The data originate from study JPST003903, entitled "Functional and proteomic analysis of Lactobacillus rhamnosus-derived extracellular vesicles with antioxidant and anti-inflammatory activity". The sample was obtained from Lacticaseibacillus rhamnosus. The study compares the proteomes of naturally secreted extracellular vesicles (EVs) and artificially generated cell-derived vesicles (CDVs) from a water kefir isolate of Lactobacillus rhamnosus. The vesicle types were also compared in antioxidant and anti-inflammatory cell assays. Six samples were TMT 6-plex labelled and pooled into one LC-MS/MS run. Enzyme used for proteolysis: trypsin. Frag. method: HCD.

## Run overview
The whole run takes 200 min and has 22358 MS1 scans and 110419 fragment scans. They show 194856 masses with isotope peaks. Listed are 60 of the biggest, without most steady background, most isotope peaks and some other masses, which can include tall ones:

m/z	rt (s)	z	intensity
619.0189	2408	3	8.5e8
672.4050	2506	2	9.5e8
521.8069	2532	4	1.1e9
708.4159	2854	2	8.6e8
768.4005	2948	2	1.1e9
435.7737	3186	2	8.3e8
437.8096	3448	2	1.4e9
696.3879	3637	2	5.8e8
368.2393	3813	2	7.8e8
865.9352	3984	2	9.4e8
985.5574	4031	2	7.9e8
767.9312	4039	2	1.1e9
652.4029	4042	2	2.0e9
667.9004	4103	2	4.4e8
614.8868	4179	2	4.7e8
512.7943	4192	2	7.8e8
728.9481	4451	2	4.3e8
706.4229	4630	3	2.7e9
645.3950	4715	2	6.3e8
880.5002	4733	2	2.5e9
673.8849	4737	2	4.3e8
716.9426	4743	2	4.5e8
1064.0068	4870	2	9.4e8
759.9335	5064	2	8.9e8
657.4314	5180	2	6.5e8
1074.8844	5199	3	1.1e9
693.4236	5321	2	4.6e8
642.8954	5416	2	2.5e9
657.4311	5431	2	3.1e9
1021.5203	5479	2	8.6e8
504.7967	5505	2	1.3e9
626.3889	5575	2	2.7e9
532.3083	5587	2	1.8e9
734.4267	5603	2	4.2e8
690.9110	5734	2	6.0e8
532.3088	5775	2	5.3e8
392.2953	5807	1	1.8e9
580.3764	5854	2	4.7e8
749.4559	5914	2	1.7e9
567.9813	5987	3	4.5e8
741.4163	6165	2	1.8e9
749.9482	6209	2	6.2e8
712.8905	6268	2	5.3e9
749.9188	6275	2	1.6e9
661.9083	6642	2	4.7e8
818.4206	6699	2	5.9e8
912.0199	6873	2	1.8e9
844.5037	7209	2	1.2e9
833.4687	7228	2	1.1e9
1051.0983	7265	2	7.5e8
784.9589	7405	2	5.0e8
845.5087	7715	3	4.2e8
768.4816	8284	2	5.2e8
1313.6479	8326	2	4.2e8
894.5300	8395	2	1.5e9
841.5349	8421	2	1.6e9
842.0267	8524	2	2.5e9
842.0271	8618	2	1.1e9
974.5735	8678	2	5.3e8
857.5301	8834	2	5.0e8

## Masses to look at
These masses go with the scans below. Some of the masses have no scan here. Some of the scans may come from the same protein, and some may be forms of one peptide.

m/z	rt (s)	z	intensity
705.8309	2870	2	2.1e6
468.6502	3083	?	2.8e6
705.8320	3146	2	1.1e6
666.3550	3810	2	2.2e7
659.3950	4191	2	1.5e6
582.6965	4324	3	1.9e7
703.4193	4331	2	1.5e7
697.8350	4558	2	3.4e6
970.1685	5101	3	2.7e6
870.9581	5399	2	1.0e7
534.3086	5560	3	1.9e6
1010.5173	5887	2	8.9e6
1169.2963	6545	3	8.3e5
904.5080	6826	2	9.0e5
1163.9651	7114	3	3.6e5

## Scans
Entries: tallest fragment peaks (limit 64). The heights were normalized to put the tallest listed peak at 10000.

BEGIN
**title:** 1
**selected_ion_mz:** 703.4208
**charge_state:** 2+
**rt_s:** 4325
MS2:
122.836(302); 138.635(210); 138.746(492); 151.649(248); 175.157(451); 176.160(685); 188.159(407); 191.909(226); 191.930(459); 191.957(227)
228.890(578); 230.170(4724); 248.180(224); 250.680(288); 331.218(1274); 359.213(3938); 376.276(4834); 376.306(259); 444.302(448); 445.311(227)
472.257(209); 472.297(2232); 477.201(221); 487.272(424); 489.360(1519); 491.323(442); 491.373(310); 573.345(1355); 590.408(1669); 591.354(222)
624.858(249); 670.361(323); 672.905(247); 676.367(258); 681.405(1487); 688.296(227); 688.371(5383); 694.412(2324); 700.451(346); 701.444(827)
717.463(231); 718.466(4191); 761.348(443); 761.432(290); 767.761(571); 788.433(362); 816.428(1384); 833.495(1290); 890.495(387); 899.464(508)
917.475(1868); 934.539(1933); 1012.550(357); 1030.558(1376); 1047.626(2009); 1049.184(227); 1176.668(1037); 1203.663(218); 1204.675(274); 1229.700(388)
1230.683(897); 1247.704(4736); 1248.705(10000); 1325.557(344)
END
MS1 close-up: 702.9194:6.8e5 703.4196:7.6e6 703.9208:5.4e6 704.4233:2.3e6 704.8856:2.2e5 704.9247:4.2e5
Best candidate: (tmt)-ELTDQTIK(tmt) - 99%
From: Capsular polysaccharide biosynthesis protein CpsC (wzd, Q58Z28)
Matched peaks: cleaved tag at 230.170 | a1 at 331.218 | b1 at 359.213 | y1 at 376.276 | a2 at 444.302 | b2 at 472.297 | y2 at 489.360 | b3 at 573.345 | y3 at 590.408 | b4-H2O at 670.361 | b4 at 688.371 | precursor-H2O++ at 694.412 | y4-H2O at 700.451 | y4-NH3 at 701.444 | y4 at 718.466 | a5 at 788.433 | b5 at 816.428 | y5 at 833.495 | b6-H2O at 899.464 | b6 at 917.475 | y6 at 934.539 | b7-H2O at 1012.550 | b7 at 1030.558 | y7 at 1047.626

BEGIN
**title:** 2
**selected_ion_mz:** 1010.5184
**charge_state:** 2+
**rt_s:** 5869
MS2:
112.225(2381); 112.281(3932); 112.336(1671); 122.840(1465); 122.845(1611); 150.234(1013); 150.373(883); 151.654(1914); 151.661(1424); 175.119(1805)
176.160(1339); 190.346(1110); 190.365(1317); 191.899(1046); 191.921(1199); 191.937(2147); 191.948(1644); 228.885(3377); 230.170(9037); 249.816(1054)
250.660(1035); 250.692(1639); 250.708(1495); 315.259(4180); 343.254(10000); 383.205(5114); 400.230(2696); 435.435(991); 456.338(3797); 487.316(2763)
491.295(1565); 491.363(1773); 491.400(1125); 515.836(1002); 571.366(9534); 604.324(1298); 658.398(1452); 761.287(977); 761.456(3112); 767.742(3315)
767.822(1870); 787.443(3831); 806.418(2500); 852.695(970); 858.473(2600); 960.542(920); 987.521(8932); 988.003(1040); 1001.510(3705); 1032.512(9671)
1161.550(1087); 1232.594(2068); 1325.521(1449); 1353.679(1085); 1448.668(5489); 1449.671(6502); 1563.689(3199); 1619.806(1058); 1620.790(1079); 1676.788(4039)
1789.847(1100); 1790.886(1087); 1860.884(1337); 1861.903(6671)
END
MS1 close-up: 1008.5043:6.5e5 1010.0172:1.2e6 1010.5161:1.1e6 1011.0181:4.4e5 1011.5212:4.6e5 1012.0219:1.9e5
Best candidate: (tmt)-IIDSEAEPETTGFPQR selected as M+1 - 99%
From: Capsular polysaccharide biosynthesis protein CpsC (wzd, Q58Z28)
Matched peaks: y1 at 175.119 | cleaved tag at 230.170 | a1 at 315.259 | b1 at 343.254 | y3-NH3 at 383.205 | y3 at 400.230 | b2 at 456.338 | b3 at 571.366 | y5 at 604.324 | b4 at 658.398 | b5 at 787.443 | y7 at 806.418 | b6 at 858.473 | b7 at 987.521 | precursor-NH3++ at 1001.510 | y9 at 1032.512 | y10 at 1161.550 | y11 at 1232.594 | y13 at 1448.668 | y13 isotope at 1449.671 | y14 at 1563.689 | b13 at 1619.806 | y15 at 1676.788

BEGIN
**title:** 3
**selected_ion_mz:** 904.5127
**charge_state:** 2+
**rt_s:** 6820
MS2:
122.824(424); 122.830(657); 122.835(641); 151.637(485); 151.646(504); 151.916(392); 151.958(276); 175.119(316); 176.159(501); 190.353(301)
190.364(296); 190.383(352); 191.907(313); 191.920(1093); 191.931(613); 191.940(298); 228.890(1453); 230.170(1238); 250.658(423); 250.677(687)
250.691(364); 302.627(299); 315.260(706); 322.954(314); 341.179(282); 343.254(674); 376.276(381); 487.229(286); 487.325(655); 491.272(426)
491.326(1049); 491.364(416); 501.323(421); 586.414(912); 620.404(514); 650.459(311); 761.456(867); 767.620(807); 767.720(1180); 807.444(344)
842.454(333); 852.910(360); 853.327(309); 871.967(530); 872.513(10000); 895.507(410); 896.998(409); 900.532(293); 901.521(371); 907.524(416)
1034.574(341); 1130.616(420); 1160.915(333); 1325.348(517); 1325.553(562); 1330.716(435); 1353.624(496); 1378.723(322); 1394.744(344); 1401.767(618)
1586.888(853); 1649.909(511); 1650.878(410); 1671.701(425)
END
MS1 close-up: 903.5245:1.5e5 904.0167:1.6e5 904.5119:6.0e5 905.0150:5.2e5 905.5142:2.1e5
Best candidate: (tmt)-IASIM(ox)SVSNVSIVSR - 80%
From: Capsular polysaccharide biosynthesis protein CpsC (wzd, Q58Z28), if the peptide is right
Matched peaks: y1 at 175.119 | cleaved tag at 230.170 | a1 at 315.260 | b1 at 343.254 | b3 at 501.323 | precursor-CH4SO++ at 872.513 | precursor-H2O++ at 895.507 | b8 at 1034.574 | b9-H2O at 1130.616 | y13 at 1394.744 | y14-CH4SO at 1401.767

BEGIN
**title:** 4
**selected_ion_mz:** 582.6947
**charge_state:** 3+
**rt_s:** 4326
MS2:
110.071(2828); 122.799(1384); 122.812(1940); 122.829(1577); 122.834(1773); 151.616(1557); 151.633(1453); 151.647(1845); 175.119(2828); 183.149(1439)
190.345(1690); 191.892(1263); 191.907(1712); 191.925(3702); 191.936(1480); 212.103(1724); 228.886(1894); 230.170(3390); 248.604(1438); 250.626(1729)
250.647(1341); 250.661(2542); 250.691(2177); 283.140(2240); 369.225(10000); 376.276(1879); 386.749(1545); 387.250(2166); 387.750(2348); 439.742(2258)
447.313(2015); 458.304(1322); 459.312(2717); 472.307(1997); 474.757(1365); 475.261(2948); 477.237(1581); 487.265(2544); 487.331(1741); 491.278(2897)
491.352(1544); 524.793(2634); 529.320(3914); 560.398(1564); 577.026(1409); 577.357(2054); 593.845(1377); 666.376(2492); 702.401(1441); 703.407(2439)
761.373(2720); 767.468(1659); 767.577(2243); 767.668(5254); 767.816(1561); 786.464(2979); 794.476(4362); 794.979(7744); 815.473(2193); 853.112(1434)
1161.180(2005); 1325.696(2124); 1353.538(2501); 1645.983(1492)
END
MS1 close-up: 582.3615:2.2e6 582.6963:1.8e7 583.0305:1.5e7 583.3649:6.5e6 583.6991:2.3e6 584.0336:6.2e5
Best candidate: (tmt)-AK(tmt)DVANEIAK(tmt) - 80%
From: Capsular polysaccharide biosynthesis protein CpsC (wzd, Q58Z28), if the peptide is right
Matched peaks: cleaved tag at 230.170 | y1 at 376.276 | b3++ at 387.250 | y2 at 447.313 | b5++ at 472.307 | b6++ at 529.320 | y3 at 560.398 | precursor-NH3+++ at 577.026 | precursor-NH3+++ isotope at 577.357 | b7++ at 593.845

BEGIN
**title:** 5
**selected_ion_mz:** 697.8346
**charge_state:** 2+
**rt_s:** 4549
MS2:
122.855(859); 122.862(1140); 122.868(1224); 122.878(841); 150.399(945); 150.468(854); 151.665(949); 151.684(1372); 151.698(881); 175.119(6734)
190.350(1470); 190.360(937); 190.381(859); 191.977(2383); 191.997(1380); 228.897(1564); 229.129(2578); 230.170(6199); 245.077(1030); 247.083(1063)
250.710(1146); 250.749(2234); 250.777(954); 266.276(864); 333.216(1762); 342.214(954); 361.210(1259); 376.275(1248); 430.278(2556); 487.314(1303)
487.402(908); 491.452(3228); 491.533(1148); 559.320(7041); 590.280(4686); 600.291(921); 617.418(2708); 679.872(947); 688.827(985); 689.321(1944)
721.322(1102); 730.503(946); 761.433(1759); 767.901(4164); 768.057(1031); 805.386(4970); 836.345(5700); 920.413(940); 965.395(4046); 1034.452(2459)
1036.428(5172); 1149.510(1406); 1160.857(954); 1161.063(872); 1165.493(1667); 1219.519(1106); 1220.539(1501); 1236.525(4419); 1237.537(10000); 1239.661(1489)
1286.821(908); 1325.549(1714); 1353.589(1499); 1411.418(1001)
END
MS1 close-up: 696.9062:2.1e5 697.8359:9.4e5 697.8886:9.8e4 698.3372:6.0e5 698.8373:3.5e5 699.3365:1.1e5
Best candidate: (tmt)-MNDMDEAIAR - 99%
From: Capsular polysaccharide biosynthesis protein CpsC (wzd, Q58Z28)
Matched peaks: y1 at 175.119 | y2-NH3 at 229.129 | cleaved tag at 230.170 | int DE at 245.077 | a1 at 333.216 | y3-NH3 at 342.214 | b1 at 361.210 | y4 at 430.278 | y5 at 559.320 | b3 at 590.280 | precursor-H2O++ at 688.827 | precursor-NH3++ at 689.321 | b4 at 721.322 | y7 at 805.386 | b5 at 836.345 | y8 at 920.413 | b6 at 965.395 | y9 at 1034.452 | b7 at 1036.428 | b8 at 1149.510 | b9 at 1220.539

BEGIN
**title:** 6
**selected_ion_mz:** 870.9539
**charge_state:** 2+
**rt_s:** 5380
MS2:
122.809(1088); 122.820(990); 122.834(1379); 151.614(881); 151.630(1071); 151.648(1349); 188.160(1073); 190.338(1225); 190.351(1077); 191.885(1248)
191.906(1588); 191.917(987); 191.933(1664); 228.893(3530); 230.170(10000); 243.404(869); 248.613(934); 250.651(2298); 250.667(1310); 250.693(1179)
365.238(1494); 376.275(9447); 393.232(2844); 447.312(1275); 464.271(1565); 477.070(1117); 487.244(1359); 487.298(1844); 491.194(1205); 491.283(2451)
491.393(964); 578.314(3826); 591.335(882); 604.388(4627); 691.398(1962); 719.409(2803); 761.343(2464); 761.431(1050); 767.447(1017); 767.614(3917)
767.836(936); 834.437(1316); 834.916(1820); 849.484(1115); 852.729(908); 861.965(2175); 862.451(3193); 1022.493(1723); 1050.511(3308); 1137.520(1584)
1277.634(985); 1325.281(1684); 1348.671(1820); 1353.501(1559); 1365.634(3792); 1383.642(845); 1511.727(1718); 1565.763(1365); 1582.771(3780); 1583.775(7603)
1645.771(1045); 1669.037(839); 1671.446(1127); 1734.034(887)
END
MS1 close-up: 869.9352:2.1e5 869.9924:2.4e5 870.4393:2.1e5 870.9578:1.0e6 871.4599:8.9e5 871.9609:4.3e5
Best candidate: (tmt)-YANISEDDLDK(tmt) - 99%
From: Capsular polysaccharide biosynthesis protein CpsC (wzd, Q58Z28)
Matched peaks: cleaved tag at 230.170 | a1 at 365.238 | y1 at 376.275 | b1 at 393.232 | b2 at 464.271 | b3 at 578.314 | y3 at 604.388 | b4 at 691.398 | y4 at 719.409 | y5 at 834.437 | precursor-NH3++ at 862.451 | b7 at 1022.493 | y7 at 1050.511 | b8 at 1137.520 | y9 at 1277.634 | y10 at 1348.671 | b10 at 1365.634

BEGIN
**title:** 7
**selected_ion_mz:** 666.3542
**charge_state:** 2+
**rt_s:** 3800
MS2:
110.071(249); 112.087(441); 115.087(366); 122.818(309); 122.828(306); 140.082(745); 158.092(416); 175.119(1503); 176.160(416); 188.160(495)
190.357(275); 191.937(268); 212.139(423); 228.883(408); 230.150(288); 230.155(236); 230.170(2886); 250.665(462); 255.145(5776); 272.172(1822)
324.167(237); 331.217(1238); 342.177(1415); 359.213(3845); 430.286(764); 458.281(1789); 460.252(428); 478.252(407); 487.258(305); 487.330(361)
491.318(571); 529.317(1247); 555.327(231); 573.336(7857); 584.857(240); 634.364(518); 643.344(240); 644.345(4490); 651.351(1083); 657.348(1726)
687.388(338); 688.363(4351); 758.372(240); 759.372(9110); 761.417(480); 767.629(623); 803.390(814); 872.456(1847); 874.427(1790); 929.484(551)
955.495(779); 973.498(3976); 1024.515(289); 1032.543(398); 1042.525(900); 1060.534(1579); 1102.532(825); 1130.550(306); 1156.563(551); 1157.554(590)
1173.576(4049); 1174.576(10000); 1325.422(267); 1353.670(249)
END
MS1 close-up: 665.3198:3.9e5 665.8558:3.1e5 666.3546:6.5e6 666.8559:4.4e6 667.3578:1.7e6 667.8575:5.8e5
Best candidate: (tmt)-EVADDLTSPR - 99%
From: Capsular polysaccharide biosynthesis protein CpsC (wzd, Q58Z28)
Matched peaks: R-NH3 immonium at 112.087 | y1-NH3 at 158.092 | y1 at 175.119 | cleaved tag at 230.170 | y2-NH3 at 255.145 | y2 at 272.172 | a1 at 331.217 | y3-NH3 at 342.177 | b1 at 359.213 | a2 at 430.286 | b2 at 458.281 | y4 at 460.252 | b3 at 529.317 | y5-H2O at 555.327 | y5 at 573.336 | b4 at 644.345 | precursor-H2O++ at 657.348 | y6 at 688.363 | b5 at 759.372 | y7 at 803.390 | b6 at 872.456 | y8 at 874.427 | b7-H2O at 955.495 | b7 at 973.498 | a8 at 1032.543 | b8-H2O at 1042.525 | b8 at 1060.534

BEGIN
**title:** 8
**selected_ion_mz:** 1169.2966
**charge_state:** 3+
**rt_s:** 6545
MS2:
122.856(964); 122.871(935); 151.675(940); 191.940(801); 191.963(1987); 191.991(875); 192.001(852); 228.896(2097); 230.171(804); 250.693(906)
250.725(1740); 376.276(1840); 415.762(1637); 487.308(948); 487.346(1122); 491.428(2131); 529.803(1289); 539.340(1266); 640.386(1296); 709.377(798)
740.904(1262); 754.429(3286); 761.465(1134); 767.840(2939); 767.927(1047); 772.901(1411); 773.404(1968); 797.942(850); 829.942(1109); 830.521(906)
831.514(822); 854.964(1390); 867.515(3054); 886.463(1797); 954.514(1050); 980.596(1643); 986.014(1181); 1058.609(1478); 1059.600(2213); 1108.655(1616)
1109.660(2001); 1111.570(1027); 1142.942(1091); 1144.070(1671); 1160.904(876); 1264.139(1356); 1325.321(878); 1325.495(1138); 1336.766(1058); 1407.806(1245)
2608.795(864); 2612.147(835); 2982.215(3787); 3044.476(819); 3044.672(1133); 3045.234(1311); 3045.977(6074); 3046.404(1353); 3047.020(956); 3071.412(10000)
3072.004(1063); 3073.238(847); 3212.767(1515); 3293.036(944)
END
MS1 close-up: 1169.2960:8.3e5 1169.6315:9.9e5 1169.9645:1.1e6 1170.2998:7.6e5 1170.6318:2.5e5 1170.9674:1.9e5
Best candidate: (tmt)-K(tmt)QDNNPNM(ox)QLNAQQADIQIINTYK(tmt) - 95%
From: Capsular polysaccharide biosynthesis protein CpsC (wzd, Q58Z28)
Matched peaks: cleaved tag at 230.171 | y1 at 376.276 | b3++ at 415.762 | b5++ at 529.803 | y2 at 539.340 | y3 at 640.386 | y4 at 754.429 | b9++ at 772.901 | b9++ isotope at 773.404 | b3 at 830.521 | y5 at 867.515 | b11++ at 886.463 | y6 at 980.596 | b13++ at 986.014 | b5 at 1058.609 | y7 at 1108.655 | y7 isotope at 1109.660 | y9 at 1336.766 | y10 at 1407.806

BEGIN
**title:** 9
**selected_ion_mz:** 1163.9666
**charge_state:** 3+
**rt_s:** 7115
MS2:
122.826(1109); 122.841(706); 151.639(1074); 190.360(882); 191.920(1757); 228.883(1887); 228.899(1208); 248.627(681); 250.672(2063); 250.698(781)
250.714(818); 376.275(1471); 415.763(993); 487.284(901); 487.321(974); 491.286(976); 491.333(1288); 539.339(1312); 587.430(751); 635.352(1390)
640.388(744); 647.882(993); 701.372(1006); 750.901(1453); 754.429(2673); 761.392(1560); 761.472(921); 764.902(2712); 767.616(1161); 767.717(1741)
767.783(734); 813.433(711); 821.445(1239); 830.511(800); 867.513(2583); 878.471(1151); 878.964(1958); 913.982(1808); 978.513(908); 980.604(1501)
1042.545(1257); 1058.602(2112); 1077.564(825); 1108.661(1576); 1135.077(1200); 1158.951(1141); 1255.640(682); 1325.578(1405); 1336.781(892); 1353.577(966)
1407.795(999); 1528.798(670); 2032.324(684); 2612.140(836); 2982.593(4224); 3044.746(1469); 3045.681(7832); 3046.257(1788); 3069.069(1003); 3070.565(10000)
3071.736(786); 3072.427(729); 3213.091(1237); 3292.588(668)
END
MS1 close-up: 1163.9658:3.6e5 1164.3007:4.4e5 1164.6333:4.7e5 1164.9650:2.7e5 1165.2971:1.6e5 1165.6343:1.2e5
Relative to scan 8, the neutral mass is about 15.99 Da lighter. Recurring here: scan 8's y2, y3, y4, y5, y6, y7, y9 and y10. Moved by the same mass, divided by the ion's charge: scan 8's b9++ to 764.902, b11++ to 878.471.
Best candidate: (tmt)-K(tmt)QDNNPNMQLNAQQADIQIINTYK(tmt) - 95%
From: Capsular polysaccharide biosynthesis protein CpsC (wzd, Q58Z28)
Matched peaks: y1 at 376.275 | b3++ at 415.763 | y2 at 539.339 | b1 at 587.430 | b7++ at 635.352 | y3 at 640.388 | y4 at 754.429 | b9++ at 764.902 | b10++ at 821.445 | b3 at 830.511 | y5 at 867.513 | b11++ at 878.471 | b12++ at 913.982 | y6 at 980.604 | b5 at 1058.602 | b15++ at 1077.564 | y7 at 1108.661 | b16++ at 1135.077 | b18++ at 1255.640 | y9 at 1336.781 | y10 at 1407.795 | b9 at 1528.798

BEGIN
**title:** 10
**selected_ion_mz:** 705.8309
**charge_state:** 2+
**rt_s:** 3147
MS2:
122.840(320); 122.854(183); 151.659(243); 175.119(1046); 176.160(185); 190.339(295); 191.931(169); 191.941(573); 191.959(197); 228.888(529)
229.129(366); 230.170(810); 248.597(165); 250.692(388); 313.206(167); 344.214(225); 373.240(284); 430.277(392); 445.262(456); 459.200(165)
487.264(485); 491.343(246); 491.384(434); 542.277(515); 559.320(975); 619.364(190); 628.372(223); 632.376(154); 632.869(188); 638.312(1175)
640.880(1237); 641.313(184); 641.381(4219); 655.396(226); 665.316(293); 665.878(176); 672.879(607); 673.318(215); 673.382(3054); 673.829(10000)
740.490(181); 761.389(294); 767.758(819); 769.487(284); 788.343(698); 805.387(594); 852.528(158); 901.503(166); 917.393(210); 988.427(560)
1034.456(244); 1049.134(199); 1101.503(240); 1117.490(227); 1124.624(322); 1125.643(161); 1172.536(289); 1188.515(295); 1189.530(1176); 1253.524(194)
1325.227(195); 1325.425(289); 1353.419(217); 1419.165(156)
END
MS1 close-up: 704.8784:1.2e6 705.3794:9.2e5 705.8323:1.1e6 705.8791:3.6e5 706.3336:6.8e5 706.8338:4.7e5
Compared with scan 5, the neutral mass is about 15.99 Da heavier. Shared peaks include scan 5's y1, y4, y5, y7 and y9.
Best candidate: (tmt)-M(ox)NDMDEAIAR - 90%
From: Capsular polysaccharide biosynthesis protein CpsC (wzd, Q58Z28)
Matched peaks: y1 at 175.119 | y2-NH3 at 229.129 | cleaved tag at 230.170 | y4 at 430.277 | b3-CH4SO at 542.277 | y5 at 559.320 | b4-CH4SO at 673.318 | precursor-CH4SO++ at 673.829 | b5-CH4SO at 788.343 | y7 at 805.387 | b6-CH4SO at 917.393 | b7-CH4SO at 988.427 | y9 at 1034.456 | b8-CH4SO at 1101.503

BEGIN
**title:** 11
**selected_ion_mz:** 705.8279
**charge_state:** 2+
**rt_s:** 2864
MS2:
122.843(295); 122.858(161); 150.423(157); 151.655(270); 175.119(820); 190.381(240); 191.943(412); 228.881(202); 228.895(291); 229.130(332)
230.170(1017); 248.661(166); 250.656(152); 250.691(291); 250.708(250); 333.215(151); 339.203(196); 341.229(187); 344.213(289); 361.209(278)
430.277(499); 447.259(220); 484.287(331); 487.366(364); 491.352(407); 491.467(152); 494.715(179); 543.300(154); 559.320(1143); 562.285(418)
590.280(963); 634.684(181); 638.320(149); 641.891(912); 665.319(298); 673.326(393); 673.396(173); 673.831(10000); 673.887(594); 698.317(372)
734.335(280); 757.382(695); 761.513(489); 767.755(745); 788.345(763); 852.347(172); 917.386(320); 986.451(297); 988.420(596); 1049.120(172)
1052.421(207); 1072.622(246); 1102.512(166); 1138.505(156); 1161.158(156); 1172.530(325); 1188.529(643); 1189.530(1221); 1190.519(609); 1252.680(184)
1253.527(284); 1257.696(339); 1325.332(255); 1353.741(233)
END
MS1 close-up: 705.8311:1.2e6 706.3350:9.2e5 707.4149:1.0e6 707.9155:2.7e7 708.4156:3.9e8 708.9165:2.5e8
Same precursor as scan 10, but 5 min earlier. A modification may sit on another residue here, which would move the fragments between the two sites. Shared peaks include scan 10's y1, y4 and y5.
Best candidate: (tmt)-MNDM(ox)DEAIAR - 90%
From: Capsular polysaccharide biosynthesis protein CpsC (wzd, Q58Z28)
Matched peaks: y1 at 175.119 | y2-NH3 at 229.130 | cleaved tag at 230.170 | a1 at 333.215 | y3-H2O at 341.229 | b1 at 361.209 | y4 at 430.277 | a2 at 447.259 | y5 at 559.320 | a3 at 562.285 | b3 at 590.280 | precursor-CH4SO++ at 673.831 | y7-CH4SO at 757.382 | b5-CH4SO at 788.345 | b5 at 852.347 | b6-CH4SO at 917.386 | y9-CH4SO at 986.451 | b7-CH4SO at 988.420 | b7 at 1052.421

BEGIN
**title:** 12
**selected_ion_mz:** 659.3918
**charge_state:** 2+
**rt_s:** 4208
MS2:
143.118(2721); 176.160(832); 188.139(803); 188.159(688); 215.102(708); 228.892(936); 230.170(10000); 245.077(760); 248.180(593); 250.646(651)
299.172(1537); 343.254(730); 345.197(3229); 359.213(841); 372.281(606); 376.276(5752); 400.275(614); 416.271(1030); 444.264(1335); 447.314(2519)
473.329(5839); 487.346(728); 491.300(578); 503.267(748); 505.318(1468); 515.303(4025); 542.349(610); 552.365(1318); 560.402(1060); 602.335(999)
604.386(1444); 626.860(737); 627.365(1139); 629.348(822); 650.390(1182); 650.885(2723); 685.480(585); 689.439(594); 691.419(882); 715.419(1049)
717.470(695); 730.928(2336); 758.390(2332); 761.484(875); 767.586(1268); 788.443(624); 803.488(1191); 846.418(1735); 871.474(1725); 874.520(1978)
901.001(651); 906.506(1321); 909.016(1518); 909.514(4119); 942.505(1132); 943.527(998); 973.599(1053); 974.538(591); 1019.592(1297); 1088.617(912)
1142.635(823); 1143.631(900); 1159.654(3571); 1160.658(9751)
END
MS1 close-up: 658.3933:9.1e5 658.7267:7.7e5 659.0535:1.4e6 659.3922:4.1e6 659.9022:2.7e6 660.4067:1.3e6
Best candidate: (tmt)-DVANEIAK(tmt) - 99%
From: Capsular polysaccharide biosynthesis protein CpsC (wzd, Q58Z28)
Matched peaks: cleaved tag at 230.170 | b1 at 345.197 | y1 at 376.276 | a2 at 416.271 | b2 at 444.264 | y2 at 447.314 | b3 at 515.303 | y3 at 560.402 | b4 at 629.348 | precursor-H2O++ at 650.390 | precursor-NH3++ at 650.885 | y4 at 689.439 | b5 at 758.390 | y5 at 803.488 | b6 at 871.474 | y6 at 874.520 | b7 at 942.505

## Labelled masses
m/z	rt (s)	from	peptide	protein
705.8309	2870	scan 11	(tmt)-MNDM(ox)DEAIAR	wzd
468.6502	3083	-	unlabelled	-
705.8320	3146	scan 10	(tmt)-M(ox)NDMDEAIAR	wzd
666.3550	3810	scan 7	(tmt)-EVADDLTSPR	wzd
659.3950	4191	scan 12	(tmt)-DVANEIAK(tmt)	wzd
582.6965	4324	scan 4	(tmt)-AK(tmt)DVANEIAK(tmt) (uncertain)	wzd, if the peptide is right
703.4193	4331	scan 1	(tmt)-ELTDQTIK(tmt)	wzd
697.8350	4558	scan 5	(tmt)-MNDMDEAIAR	wzd
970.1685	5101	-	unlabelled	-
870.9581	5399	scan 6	(tmt)-YANISEDDLDK(tmt)	wzd
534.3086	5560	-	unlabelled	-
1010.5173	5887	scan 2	(tmt)-IIDSEAEPETTGFPQR selected as M+1	wzd
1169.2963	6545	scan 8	(tmt)-K(tmt)QDNNPNM(ox)QLNAQQADIQIINTYK(tmt)	wzd
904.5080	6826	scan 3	(tmt)-IASIM(ox)SVSNVSIVSR (uncertain)	wzd, if the peptide is right
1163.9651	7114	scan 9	(tmt)-K(tmt)QDNNPNMQLNAQQADIQIINTYK(tmt)	wzd

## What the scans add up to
- Scans 1, 2, 5, 6, 7, 8, 9, 10, 11 and 12: 7 peptides of Capsular polysaccharide biosynthesis protein CpsC (wzd, Q58Z28). These scans cover residues 55-78, 89-98, 141-151, 178-185, 240-247, 270-279 and 284-299 of its 304 residues. Scans 3 and 4 may belong here too.